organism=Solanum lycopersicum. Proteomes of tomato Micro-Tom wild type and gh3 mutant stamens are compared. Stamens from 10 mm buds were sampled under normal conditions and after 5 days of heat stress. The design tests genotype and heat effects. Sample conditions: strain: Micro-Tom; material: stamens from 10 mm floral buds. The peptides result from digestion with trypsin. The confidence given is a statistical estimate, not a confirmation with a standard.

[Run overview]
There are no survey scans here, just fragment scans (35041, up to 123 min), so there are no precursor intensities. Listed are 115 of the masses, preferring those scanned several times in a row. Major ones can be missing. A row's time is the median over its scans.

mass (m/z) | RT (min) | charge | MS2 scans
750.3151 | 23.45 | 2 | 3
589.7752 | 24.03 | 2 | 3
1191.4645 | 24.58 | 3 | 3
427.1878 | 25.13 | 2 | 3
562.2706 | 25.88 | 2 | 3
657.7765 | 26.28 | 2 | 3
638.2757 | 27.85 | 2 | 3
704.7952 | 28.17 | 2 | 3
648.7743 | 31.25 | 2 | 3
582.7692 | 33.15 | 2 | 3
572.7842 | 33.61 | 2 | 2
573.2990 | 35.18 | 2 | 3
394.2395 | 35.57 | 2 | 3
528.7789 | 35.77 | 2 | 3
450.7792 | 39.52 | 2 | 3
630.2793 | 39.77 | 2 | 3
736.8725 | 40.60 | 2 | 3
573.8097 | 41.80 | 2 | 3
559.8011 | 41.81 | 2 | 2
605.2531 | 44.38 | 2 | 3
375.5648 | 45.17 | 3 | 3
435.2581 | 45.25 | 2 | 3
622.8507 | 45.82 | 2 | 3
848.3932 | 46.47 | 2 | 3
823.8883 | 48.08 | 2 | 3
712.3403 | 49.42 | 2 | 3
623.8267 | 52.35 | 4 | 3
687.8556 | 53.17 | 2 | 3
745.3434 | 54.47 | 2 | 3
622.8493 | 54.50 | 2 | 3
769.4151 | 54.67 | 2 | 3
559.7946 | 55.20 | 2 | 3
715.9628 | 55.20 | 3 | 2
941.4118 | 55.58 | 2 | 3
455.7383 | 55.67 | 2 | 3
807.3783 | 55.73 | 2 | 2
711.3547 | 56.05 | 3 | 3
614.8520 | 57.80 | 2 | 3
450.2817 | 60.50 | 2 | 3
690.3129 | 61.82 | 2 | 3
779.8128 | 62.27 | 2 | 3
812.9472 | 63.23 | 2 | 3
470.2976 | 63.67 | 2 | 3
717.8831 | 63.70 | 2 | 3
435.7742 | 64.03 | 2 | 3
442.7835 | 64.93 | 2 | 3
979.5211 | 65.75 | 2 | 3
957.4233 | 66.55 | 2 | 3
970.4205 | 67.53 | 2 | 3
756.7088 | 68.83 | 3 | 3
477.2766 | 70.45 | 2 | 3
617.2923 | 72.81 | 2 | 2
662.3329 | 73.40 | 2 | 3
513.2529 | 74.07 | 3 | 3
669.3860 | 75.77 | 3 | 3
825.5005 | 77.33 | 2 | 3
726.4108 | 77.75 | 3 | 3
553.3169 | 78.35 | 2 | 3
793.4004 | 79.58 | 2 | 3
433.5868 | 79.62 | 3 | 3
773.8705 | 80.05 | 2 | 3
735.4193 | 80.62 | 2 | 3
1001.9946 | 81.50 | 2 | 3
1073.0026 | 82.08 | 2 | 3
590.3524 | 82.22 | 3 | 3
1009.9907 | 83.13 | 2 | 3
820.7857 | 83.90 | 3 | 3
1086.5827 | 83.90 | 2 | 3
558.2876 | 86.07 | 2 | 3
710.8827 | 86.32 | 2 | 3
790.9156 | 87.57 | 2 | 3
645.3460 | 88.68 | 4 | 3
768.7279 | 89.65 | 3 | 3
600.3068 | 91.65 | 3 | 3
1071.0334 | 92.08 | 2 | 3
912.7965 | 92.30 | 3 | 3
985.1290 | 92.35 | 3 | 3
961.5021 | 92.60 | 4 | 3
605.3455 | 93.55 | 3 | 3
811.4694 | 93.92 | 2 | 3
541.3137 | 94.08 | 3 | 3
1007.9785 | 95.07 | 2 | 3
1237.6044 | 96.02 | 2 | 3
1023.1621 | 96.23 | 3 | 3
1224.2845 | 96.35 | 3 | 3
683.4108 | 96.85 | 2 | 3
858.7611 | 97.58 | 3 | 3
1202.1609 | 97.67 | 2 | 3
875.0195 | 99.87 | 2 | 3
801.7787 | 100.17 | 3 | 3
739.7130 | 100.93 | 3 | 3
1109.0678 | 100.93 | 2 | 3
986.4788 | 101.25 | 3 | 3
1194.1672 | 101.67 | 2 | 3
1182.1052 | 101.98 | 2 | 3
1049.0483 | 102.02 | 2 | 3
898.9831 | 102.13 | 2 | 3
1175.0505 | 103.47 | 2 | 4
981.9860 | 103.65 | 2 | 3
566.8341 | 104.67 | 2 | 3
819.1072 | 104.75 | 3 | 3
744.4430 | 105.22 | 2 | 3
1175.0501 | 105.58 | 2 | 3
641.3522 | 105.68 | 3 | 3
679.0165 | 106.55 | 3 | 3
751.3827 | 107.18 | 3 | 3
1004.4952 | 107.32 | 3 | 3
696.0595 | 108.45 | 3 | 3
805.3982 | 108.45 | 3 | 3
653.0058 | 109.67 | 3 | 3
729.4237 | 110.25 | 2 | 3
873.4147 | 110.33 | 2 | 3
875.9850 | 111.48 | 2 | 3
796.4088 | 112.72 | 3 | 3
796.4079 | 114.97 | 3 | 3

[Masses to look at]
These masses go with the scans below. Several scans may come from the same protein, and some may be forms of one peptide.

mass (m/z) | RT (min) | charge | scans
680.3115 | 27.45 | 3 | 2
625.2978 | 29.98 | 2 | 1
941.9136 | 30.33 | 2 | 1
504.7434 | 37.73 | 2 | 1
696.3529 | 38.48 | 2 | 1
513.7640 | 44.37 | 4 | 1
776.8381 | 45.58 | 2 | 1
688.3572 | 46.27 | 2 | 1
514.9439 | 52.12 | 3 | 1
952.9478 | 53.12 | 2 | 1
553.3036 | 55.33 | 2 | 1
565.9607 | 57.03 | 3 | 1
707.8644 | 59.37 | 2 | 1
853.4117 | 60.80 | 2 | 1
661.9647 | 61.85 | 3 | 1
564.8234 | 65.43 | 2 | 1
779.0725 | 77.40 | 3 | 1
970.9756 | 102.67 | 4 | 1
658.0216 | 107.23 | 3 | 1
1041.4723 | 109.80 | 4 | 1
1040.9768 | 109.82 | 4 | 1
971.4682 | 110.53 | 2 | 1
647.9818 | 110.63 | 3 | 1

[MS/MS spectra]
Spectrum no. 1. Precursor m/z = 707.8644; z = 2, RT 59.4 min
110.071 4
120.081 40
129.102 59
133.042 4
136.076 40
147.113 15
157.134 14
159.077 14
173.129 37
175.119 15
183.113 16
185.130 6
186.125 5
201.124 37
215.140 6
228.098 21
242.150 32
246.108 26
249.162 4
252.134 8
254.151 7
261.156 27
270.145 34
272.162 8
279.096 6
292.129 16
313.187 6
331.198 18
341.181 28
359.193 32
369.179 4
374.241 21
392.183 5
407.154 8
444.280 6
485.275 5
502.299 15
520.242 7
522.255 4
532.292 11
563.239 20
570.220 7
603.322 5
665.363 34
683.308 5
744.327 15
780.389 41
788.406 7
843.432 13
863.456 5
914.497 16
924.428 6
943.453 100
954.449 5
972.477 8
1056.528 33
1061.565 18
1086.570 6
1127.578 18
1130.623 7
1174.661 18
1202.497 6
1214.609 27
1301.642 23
Peak identities:
147.113 y1 +K
261.156 y2 +N
374.241 y3 +L
502.299 y4 +Q
665.363 y5 +Y
780.389 y6 +D
943.453 y7 +Y
1056.528 y8 +L
1127.578 y9 +A
1214.609 y10 +S
1301.642 y11 +S
201.124 b2 +IS
359.193 b4 +SA
129.102 y1-H2O
485.275 y4-NH3
183.113 b2-H2O
270.145 b3-H2O
341.181 b4-H2O
173.129 a2
331.198 a4
157.134 int AL-CO
159.077 int SA
185.130 int AL
228.098 int SSA-H2O
242.150 int QL
246.108 int SSA
254.151 int SAL-H2O
272.162 int SAL
279.096 int YD
292.129 int YQ
392.183 int LYD
407.154 int DYQ
520.242 int DYQL
570.220 int YDYQ
136.076 Y immonium
Plausible peptides:
1. ISSALYDYQLNK, high
From: Acetyl-coenzyme A carboxylase carboxyl transferase subunit beta, chloroplastic (accD, Q2MI91)

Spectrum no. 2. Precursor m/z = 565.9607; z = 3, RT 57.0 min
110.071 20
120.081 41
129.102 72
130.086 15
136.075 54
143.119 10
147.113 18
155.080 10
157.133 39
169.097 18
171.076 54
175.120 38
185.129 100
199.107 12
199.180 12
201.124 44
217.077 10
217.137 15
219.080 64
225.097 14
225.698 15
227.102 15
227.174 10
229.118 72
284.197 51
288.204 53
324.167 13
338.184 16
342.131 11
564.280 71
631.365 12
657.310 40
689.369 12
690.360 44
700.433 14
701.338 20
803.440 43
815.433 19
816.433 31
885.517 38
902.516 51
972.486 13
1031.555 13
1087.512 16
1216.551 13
Peak identities:
175.120 y1 +R
338.184 y2 +Y
564.280 y4 +PE
701.338 y5 +H
972.486 y8 +GTL
1087.512 y9 +D
1216.551 y10 +E
657.310 y11^2 +P
185.129 b2 +LA
284.197 b3 +V
157.133 a2
342.131 int PED
110.071 H immonium
136.075 Y immonium
Plausible peptides:
1. LAVVPEDGTLHPEYR, high
From: indole-3-acetaldehyde oxidase (A0A3Q7J0Q1)

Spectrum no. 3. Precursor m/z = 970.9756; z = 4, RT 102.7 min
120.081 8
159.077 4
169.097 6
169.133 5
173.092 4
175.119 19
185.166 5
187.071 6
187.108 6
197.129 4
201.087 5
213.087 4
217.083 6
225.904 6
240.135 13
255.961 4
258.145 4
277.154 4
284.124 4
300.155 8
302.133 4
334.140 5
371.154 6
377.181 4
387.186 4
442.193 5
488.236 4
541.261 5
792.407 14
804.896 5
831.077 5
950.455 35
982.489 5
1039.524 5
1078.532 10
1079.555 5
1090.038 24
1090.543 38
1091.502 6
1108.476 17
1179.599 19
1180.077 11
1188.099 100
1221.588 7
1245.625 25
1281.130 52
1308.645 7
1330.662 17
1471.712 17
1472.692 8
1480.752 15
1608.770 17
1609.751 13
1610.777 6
Peak identities:
175.119 y1 +R
377.181 y3 +SD
950.455 y8
1308.645 y11 +TEK
1471.712 y12 +Y
1608.770 y13 +H
804.896 y13^2
982.489 y16^2 +ELL
1039.524 y17^2 +N
1090.038 y18^2 +T
1188.099 y20^2 +PV
792.407 y20^3
1245.625 y21^2 +D
1281.130 y22^2 +A
1330.662 y23^2 +V
187.108 b2 +VS
258.145 b3 +A
387.186 b4 +E
488.236 b5 +T
1108.476 b11
1179.599 y20-NH3^2
169.097 b2-H2O
240.135 b3-H2O
541.261 b6-H2O
159.077 int SA
169.133 int PV-CO
173.092 int TA
187.071 int GE
197.129 int PV
201.087 int AE
213.087 int DP
217.083 int SE
284.124 int ADP
300.155 int GEL
302.133 int AET
334.140 int EFG
120.081 F immonium
1090.543 y18^2 isotope
Plausible peptides:
1. VSAETASEFGELVADPVTNELLHYTEKPETFVSDR, high
From: Uncharacterized protein (A0A3Q7FQ28)

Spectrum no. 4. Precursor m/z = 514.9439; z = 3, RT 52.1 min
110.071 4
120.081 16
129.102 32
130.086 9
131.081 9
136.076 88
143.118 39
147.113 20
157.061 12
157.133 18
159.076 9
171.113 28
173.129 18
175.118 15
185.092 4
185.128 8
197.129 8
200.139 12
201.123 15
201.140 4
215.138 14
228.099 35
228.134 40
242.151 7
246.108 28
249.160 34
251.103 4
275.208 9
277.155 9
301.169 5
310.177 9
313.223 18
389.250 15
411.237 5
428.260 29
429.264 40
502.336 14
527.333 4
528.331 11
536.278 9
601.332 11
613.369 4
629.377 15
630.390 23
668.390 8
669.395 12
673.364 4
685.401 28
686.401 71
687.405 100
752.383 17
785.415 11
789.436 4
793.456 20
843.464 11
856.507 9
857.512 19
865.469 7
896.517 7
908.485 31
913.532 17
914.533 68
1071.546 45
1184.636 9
Relative to scan 1, the neutral mass is about 128.10 Da heavier. Shared peaks include that scan's b2 and y1. Shifted by that mass: scan 1's y2 to 389.250 (y3 here), y3 to 502.336 (y4 here), y4 to 630.390 (y5 here), y5 to 793.456 (y6 here), y6 to 908.485 (y7 here).
Peak identities:
147.113 y1 +K
275.208 y2 +K
389.250 y3 +N
502.336 y4 +L
630.390 y5 +Q
793.456 y6 +Y
908.485 y7 +D
1071.546 y8 +Y
536.278 y8^2
1184.636 y9 +L
201.123 b2 +IS
129.102 y1-H2O
130.086 y1-NH3
613.369 y5-NH3
173.129 a2
228.099 int SSA-H2O
246.108 int SSA
136.076 Y immonium
Plausible peptides:
1. ISSALYDYQLNKK, high
From: Acetyl-coenzyme A carboxylase carboxyl transferase subunit beta, chloroplastic (accD, Q2MI91)

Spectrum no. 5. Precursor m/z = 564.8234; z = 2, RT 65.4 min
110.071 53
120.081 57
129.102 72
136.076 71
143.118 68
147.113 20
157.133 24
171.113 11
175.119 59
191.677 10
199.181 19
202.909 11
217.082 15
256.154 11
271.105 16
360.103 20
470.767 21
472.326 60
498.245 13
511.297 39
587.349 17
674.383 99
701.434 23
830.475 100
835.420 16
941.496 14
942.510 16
Peak identities:
175.119 y1 +R
472.326 y4 +ALL
587.349 y5 +D
674.383 y6 +S
830.475 y8 +GV
171.113 b2 +GL
941.496 y9-NH3
470.767 y9-H2O^2
143.118 a2
Plausible peptides:
1. GLQGVSDALLR, high
From: Conserved oligomeric Golgi complex subunit 8 (A0A3Q7EJ41)

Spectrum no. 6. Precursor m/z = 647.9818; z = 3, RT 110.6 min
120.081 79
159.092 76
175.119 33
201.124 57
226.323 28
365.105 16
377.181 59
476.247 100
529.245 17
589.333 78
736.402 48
Peak identities:
175.119 y1 +R
377.181 y3 +SD
476.247 y4 +V
589.333 y5 +L
736.402 y6 +F
529.245 b4
201.124 a2
120.081 F immonium
159.092 W immonium
Plausible peptides:
1. DIWNFISNDTFLVSDR, fairly high
From: Acetyl-coenzyme A carboxylase carboxyl transferase subunit beta, chloroplastic (accD, Q2MI91)

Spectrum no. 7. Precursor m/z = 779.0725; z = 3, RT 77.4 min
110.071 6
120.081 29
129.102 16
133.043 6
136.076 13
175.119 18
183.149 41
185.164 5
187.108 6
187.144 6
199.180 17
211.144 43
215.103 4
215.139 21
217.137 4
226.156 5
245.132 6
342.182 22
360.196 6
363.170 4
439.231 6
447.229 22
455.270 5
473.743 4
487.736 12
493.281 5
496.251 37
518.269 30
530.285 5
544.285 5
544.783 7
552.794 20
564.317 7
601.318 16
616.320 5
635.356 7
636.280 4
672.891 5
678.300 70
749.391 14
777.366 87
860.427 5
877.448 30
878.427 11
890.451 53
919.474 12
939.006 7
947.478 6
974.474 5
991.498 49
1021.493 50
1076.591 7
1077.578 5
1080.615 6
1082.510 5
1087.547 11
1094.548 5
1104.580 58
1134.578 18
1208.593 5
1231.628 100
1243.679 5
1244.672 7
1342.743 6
Peak identities:
175.119 y1 +R
360.196 y4 +GGA
447.229 y5 +S
518.269 y6 +A
678.300 y7 +C[+57.0215]
777.366 y8 +V
890.451 y9 +I
1021.493 y10 +M
1134.578 y11 +L
1231.628 y12 +P
616.320 y12^2
493.281 b4
564.317 b5 +A
635.356 b6 +A
749.391 b7 +N
877.448 b8 +Q
439.231 b8^2
991.498 b9 +N
496.251 b9^2
1104.580 b10 +L
552.794 b10^2
601.318 b11^2 +P
860.427 b8-NH3
974.474 b9-NH3
487.736 b9-NH3^2
1087.547 b10-NH3
544.285 b10-NH3^2
199.180 a2
1076.591 a10
183.149 int LP-CO
211.144 int LP
217.137 int LM-CO
245.132 int LM
342.182 int PLM
455.270 int LPLM
110.071 H immonium
133.043 C(cam) immonium
Plausible peptides:
1. LIEHAANQNLPLMIVC[+57.0215]ASGGAR, high
From: Acetyl-coenzyme A carboxylase carboxyl transferase subunit beta, chloroplastic (accD, Q2MI91)

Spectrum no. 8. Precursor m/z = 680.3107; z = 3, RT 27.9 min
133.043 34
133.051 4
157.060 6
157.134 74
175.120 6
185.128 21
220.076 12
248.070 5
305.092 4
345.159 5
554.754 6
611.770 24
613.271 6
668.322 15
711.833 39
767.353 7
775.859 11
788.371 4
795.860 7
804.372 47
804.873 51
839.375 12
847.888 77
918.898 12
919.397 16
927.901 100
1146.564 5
Peak identities:
175.120 y1 +R
554.754 y10^2
611.770 y11^2 +N
668.322 y12^2 +L
711.833 y13^2 +S
775.859 y14^2 +Q
804.372 y15^2 +G
847.888 y16^2 +S
927.901 y17^2 +C[+57.0215]
185.128 b2 +AI
345.159 b3 +C[+57.0215]
788.371 y7-NH3
767.353 y14-NH3^2
795.860 y15-NH3^2
839.375 y16-NH3^2
918.898 y17-H2O^2
919.397 y17-NH3^2
157.134 a2
220.076 int C[+57.0215]S-CO
248.070 int C[+57.0215]S
305.092 int C[+57.0215]SG
133.043 C(cam) immonium
804.873 y15^2 isotope
Plausible peptides:
1. AIC[+57.0215]SGQSLNSSENEGSSRR, high
From: Acetyl-coenzyme A carboxylase carboxyl transferase subunit beta, chloroplastic (accD, Q2MI91)

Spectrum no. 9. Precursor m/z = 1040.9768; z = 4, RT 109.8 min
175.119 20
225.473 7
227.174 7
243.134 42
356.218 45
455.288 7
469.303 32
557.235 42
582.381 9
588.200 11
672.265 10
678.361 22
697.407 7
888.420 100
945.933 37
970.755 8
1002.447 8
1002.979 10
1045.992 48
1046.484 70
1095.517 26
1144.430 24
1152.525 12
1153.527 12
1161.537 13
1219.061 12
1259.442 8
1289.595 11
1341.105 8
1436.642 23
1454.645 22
Peak identities:
175.119 y1 +R
678.361 y5
1152.525 y9
1289.595 y10 +H
1436.642 y11 +F
888.420 y14^2 +PIE
945.933 y15^2 +D
1045.992 y17^2 +SL
1095.517 y18^2 +V
1454.645 y24^2
243.134 b2 +IE
356.218 b3 +L
469.303 b4 +L
582.381 b5 +I
697.407 b6 +D
227.174 int LL
455.288 int LLID
557.235 int PGTWD
588.200 int PMDED
1153.527 y9 isotope
Plausible peptides:
1. IELLIDPGTWDPMDEDMVSLDPIEFHSEEEPYKDR, fairly high
From: Acetyl-coenzyme A carboxylase carboxyl transferase subunit beta, chloroplastic (accD, Q2MI91)

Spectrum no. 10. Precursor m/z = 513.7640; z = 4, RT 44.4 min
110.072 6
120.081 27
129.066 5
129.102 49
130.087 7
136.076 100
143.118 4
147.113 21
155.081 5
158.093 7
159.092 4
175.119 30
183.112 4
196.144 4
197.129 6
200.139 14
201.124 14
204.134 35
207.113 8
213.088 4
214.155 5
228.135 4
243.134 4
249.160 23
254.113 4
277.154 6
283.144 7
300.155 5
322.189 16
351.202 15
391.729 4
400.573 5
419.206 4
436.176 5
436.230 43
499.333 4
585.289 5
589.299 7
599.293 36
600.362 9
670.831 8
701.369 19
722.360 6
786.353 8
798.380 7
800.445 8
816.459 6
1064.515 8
Peak identities:
175.119 y1 +R
322.189 y2 +F
436.230 y3 +N
599.293 y4 +Y
300.155 y4^2
277.154 b2 +YL
670.831 b13^2
158.093 y1-NH3
419.206 y3-NH3
249.160 a2
129.066 int AG
228.135 int GGL
110.072 H immonium
120.081 F immonium
136.076 Y immonium
Plausible peptides:
1. YLKEDKPHGSAGGLYNFR, fairly high
From: Uncharacterized protein (A0A3Q7FQ28)

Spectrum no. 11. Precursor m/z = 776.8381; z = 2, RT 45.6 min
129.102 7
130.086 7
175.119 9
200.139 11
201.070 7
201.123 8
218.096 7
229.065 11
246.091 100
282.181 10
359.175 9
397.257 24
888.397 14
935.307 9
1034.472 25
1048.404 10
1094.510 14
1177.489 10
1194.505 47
Peak identities:
397.257 y3 +HLK
1034.472 y8
1194.505 y9 +C[+57.0215]
246.091 b2 +MN
359.175 b3 +I
129.102 y1-H2O
130.086 y1-NH3
888.397 y7-NH3
229.065 b2-NH3
218.096 a2
Plausible peptides:
1. MNIC[+57.0215]EQC[+57.0215]GYHLK, fairly high
From: Acetyl-coenzyme A carboxylase carboxyl transferase subunit beta, chloroplastic (accD, Q2MI91)

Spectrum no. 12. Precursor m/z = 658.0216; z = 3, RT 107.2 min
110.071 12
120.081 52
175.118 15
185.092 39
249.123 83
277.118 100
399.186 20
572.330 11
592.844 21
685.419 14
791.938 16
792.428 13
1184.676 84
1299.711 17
Peak identities:
175.118 y1 +R
572.330 y4 +HFL
685.419 y5 +L
1184.676 y10
592.844 y10^2
1299.711 y11 +D
791.938 y14^2 +PSV
277.118 b2 +FE
249.123 a2
185.092 int PS
399.186 int PSVD
110.071 H immonium
120.081 F immonium
Plausible peptides:
1. FELPSVDPSTTLLHFLR, fairly high
From: indole-3-acetaldehyde oxidase (A0A3Q7J0Q1)

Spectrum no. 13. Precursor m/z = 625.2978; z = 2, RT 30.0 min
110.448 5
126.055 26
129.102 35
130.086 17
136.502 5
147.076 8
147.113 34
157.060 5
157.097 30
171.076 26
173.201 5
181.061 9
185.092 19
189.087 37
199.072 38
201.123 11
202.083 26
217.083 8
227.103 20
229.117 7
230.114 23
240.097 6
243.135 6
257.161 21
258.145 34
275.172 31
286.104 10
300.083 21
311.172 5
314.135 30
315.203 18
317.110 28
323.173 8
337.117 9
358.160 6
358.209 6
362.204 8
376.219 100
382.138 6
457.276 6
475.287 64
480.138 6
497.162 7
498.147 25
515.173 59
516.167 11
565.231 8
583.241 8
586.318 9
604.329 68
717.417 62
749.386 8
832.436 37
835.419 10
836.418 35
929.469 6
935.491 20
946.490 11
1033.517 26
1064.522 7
Peak identities:
147.113 y1 +K
275.172 y2 +Q
376.219 y3 +T
475.287 y4 +V
604.329 y5 +E
717.417 y6 +L
832.436 y7 +D
946.490 y8 +N
1033.517 y9 +S
217.083 b2 +ES
129.102 y1-H2O
130.086 y1-NH3
257.161 y2-H2O
258.145 y2-NH3
358.209 y3-H2O
457.276 y4-H2O
586.318 y5-H2O
929.469 y8-NH3
199.072 b2-H2O
286.104 b3-H2O
515.173 b5-H2O
189.087 a2
201.123 int VT
202.083 int SN
229.117 int DL
230.114 int TQ
243.135 int LE
317.110 int SND
358.160 int DLE
Plausible peptides:
1. ESSNDLEVTQK, high
From: Acetyl-coenzyme A carboxylase carboxyl transferase subunit beta, chloroplastic (accD, Q2MI91)

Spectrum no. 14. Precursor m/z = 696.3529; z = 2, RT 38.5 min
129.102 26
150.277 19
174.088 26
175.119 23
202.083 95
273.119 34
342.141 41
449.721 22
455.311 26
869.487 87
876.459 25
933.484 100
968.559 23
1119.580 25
Peak identities:
876.459 y8
933.484 y9 +G
1119.580 y11 +SV
202.083 b2 +NS
273.119 b3 +A
129.102 y1-H2O
869.487 y9-CH4SO
968.559 y10-CH4SO
342.141 b4-H2O
174.088 a2
Plausible peptides:
1. NSASVGGNLVM[+15.9949]AQK, fairly high
From: indole-3-acetaldehyde oxidase (A0A3Q7J0Q1)

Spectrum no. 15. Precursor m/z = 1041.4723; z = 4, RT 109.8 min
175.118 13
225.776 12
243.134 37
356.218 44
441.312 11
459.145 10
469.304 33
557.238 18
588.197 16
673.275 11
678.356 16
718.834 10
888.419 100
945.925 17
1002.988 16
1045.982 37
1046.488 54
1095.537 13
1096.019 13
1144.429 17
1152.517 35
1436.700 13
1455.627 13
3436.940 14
Peak identities:
175.118 y1 +R
678.356 y5
1152.517 y9
718.834 y11^2 +FH
888.419 y14^2 +PIE
945.925 y15^2 +D
1045.982 y17^2 +SL
1095.537 y18^2 +V
243.134 b2 +IE
356.218 b3 +L
469.304 b4 +L
557.238 int PGTWD
588.197 int PMDED
1046.488 y17^2 isotope
Plausible peptides:
1. IELLIDPGTWDPMDEDMVSLDPIEFHSEEEPYKDR as its M+2 isotope, fairly high
From: Acetyl-coenzyme A carboxylase carboxyl transferase subunit beta, chloroplastic (accD, Q2MI91)

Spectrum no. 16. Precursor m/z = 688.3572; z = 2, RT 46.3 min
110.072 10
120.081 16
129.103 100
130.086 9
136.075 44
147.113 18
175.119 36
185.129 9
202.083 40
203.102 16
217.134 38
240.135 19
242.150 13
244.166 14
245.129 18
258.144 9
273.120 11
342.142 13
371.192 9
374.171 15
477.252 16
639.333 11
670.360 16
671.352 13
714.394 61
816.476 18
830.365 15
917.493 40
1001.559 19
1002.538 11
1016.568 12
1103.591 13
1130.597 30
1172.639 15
Against scan 14, the neutral mass is about 15.99 Da lighter. Shared peaks include scan 14's b2 and b3. Shifted by that mass: that scan's y9 to 917.493, y11 to 1103.591.
Peak identities:
147.113 y1 +K
477.252 y4 +MAQ
917.493 y9
1016.568 y10 +V
1103.591 y11 +S
202.083 b2 +NS
273.120 b3 +A
129.103 y1-H2O
130.086 y1-NH3
258.144 y2-NH3
342.142 b4-H2O
245.129 a3
Plausible peptides:
1. NSASVGGNLVMAQK, fairly high
From: indole-3-acetaldehyde oxidase (A0A3Q7J0Q1)

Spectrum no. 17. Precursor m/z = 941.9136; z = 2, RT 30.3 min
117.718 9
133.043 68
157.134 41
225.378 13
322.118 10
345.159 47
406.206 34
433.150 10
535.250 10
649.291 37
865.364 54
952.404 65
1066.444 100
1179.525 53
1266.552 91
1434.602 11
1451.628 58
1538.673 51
Peak identities:
406.206 y4
535.250 y5 +E
649.291 y6 +N
865.364 y8 +SE
952.404 y9 +S
1066.444 y10 +N
1179.525 y11 +L
1266.552 y12 +S
1451.628 y14 +GQ
1538.673 y15 +S
345.159 b3 +AIC[+57.0215]
1434.602 y14-NH3
157.134 a2
433.150 int C[+57.0215]SGQ
133.043 C(cam) immonium
Plausible peptides:
1. AIC[+57.0215]SGQSLNSSENEGSSR, high
From: Acetyl-coenzyme A carboxylase carboxyl transferase subunit beta, chloroplastic (accD, Q2MI91)

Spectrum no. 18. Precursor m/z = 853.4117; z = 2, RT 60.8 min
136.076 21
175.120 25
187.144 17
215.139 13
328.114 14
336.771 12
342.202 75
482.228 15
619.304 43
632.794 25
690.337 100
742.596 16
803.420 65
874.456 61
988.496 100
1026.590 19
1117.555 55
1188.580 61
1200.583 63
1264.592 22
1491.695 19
Peak identities:
175.120 y1 +R
619.304 y5
690.337 y6 +A
803.420 y7 +I
874.456 y8 +A
988.496 y9 +N
1117.555 y10 +E
1188.580 y11 +A
1491.695 y14 +SSE
215.139 b2 +LT
187.144 a2
Plausible peptides:
1. LTSSEAENAIAGNLC[+57.0215]R, high
From: indole-3-acetaldehyde oxidase (A0A3Q7J0Q1)

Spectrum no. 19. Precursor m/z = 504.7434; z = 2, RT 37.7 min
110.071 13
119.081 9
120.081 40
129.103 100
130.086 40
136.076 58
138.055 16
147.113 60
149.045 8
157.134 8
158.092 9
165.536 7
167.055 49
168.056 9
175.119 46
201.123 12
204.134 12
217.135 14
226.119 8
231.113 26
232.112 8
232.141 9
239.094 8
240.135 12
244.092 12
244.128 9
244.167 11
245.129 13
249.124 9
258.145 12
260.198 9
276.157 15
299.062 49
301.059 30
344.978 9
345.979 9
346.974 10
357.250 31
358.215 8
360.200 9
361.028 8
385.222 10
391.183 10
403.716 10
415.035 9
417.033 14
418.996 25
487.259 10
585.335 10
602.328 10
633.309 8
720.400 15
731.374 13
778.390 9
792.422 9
Peak identities: none made
Plausible peptides: not identified

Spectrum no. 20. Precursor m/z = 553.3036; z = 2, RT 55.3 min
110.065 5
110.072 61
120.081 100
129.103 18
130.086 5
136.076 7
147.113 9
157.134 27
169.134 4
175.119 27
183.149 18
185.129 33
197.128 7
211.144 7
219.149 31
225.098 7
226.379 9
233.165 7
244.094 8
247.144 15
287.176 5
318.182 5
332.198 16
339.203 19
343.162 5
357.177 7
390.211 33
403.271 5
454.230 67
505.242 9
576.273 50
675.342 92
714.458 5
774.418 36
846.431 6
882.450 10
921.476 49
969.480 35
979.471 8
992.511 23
Peak identities:
175.119 y1 +R
390.211 y3 +SQ
505.242 y4 +D
576.273 y5 +A
675.342 y6 +V
774.418 y7 +V
921.476 y8 +F
992.511 y9 +A
185.129 b2 +IA
332.198 b3 +F
157.134 a2
219.149 int FV-CO
247.144 int FV
318.182 int AFV
120.081 F immonium
Plausible peptides:
1. IAFVVADSQR, high
From: indole-3-acetaldehyde oxidase (A0A3Q7J0Q1)

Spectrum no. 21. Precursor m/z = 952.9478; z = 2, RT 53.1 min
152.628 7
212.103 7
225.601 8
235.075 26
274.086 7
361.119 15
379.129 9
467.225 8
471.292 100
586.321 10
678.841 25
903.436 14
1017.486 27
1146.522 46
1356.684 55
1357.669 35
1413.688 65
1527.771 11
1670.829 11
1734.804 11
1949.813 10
Peak identities:
471.292 y4
586.321 y5 +D
903.436 y8 +TSE
1017.486 y9 +N
1146.522 y10 +E
678.841 y12^2 +PI
1413.688 y13 +G
1670.829 y16 +GSL
235.075 b2 +SM[+15.9949]
379.129 b4 +GS
274.086 b3-H2O
361.119 b4-H2O
212.103 int PN
Plausible peptides:
1. SM[+15.9949]GSLGPIENTSEDPNLK, high
From: Acetyl-coenzyme A carboxylase carboxyl transferase subunit beta, chloroplastic (accD, Q2MI91)

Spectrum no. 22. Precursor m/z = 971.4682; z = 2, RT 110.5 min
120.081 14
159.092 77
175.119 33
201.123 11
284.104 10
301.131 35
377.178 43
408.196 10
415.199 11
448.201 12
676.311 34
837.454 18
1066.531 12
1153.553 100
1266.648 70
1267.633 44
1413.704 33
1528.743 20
Peak identities:
175.119 y1 +R
377.178 y3 +SD
837.454 y7
1066.531 y9 +ND
1153.553 y10 +S
1266.648 y11 +I
1413.704 y12 +F
415.199 b3 +DIW
676.311 b5 +NF
201.123 a2
301.131 int WN
448.201 int WNF
120.081 F immonium
159.092 W immonium
Plausible peptides:
1. DIWNFISNDTFLVSDR, high
From: Acetyl-coenzyme A carboxylase carboxyl transferase subunit beta, chloroplastic (accD, Q2MI91)

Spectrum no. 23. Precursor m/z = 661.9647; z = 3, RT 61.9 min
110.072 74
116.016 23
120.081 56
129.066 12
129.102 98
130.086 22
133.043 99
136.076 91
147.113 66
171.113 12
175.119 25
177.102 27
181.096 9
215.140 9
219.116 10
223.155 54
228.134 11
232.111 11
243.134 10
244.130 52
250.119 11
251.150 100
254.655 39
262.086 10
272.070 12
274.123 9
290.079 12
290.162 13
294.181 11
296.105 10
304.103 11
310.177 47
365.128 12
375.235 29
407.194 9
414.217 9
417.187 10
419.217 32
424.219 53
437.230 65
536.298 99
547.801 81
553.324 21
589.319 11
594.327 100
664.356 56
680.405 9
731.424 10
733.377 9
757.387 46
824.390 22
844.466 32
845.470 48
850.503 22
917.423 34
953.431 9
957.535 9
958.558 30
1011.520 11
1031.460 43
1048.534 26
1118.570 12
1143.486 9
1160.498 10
Peak identities:
147.113 y1 +K
310.177 y2 +Y
424.219 y3 +N
594.327 y5 +GL
757.387 y6 +Y
917.423 y7 +C[+57.0215]
1031.460 y8 +N
1160.498 y9 +E
251.150 b2 +HL
437.230 b3 +W
219.116 b3^2
536.298 b4 +V
664.356 b5 +Q
824.390 b6 +C[+57.0215]
953.431 b7 +E
129.102 y1-H2O
130.086 y1-NH3
407.194 y3-NH3
1143.486 y9-NH3
419.217 b3-H2O
223.155 a2
171.113 int GL
228.134 int VQ
262.086 int C[+57.0215]E-CO
272.070 int C[+57.0215]E-H2O
290.079 int C[+57.0215]E
414.217 int WVQ
110.072 H immonium
133.043 C(cam) immonium
136.076 Y immonium
Plausible peptides:
1. HLWVQC[+57.0215]ENC[+57.0215]YGLNYK, high
From: Acetyl-coenzyme A carboxylase carboxyl transferase subunit beta, chloroplastic (accD, Q2MI91)

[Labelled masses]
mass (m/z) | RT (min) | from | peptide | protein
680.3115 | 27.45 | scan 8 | AIC[+57.0215]SGQSLNSSENEGSSRR | accD
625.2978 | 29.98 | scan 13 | ESSNDLEVTQK | accD
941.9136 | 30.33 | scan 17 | AIC[+57.0215]SGQSLNSSENEGSSR | accD
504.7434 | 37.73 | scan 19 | no label | -
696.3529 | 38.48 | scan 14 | NSASVGGNLVM[+15.9949]AQK | indole-3-acetaldehyde oxidase (A0A3Q7J0Q1)
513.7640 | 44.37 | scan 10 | YLKEDKPHGSAGGLYNFR | Uncharacterized protein (A0A3Q7FQ28)
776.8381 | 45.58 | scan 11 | MNIC[+57.0215]EQC[+57.0215]GYHLK | accD
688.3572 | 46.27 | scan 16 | NSASVGGNLVMAQK | indole-3-acetaldehyde oxidase (A0A3Q7J0Q1)
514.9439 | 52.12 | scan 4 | ISSALYDYQLNKK | accD
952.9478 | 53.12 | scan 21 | SM[+15.9949]GSLGPIENTSEDPNLK | accD
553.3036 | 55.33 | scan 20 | IAFVVADSQR | indole-3-acetaldehyde oxidase (A0A3Q7J0Q1)
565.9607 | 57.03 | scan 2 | LAVVPEDGTLHPEYR | indole-3-acetaldehyde oxidase (A0A3Q7J0Q1)
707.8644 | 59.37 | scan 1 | ISSALYDYQLNK | accD
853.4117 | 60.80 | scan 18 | LTSSEAENAIAGNLC[+57.0215]R | indole-3-acetaldehyde oxidase (A0A3Q7J0Q1)
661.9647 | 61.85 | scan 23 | HLWVQC[+57.0215]ENC[+57.0215]YGLNYK | accD
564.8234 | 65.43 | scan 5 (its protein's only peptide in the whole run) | GLQGVSDALLR | Conserved oligomeric Golgi complex subunit 8 (A0A3Q7EJ41) (rests on one peptide)
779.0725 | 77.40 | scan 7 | LIEHAANQNLPLMIVC[+57.0215]ASGGAR | accD
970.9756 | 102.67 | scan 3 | VSAETASEFGELVADPVTNELLHYTEKPETFVSDR | Uncharacterized protein (A0A3Q7FQ28)
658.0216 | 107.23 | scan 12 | FELPSVDPSTTLLHFLR | indole-3-acetaldehyde oxidase (A0A3Q7J0Q1)
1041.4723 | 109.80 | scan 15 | IELLIDPGTWDPMDEDMVSLDPIEFHSEEEPYKDR as its M+2 isotope | accD
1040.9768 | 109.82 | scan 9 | IELLIDPGTWDPMDEDMVSLDPIEFHSEEEPYKDR | accD
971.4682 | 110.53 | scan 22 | DIWNFISNDTFLVSDR | accD
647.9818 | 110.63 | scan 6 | DIWNFISNDTFLVSDR | accD

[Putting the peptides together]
- Scans 1, 4, 6, 7, 8, 9, 11, 13, 15, 17, 21, 22 and 23: 11 peptides of Acetyl-coenzyme A carboxylase carboxyl transferase subunit beta, chloroplastic (accD, Q2MI91). These scans cover residues 24-41, 59-74, 177-195, 207-217, 220-234, 241-252, 259-293, 344-365 and 379-391 of its 490 residues.
- Scans 2, 12, 14, 16, 18 and 20: 5 peptides of indole-3-acetaldehyde oxidase (A0A3Q7J0Q1). These scans cover residues 1075-1088, 2086-2102, 2217-2232, 2576-2590 and 2758-2767 of its 4819 residues.
- Scans 3 and 10: 2 peptides of Uncharacterized protein (A0A3Q7FQ28). These scans cover residues 87-104 and 149-183 of its 453 residues.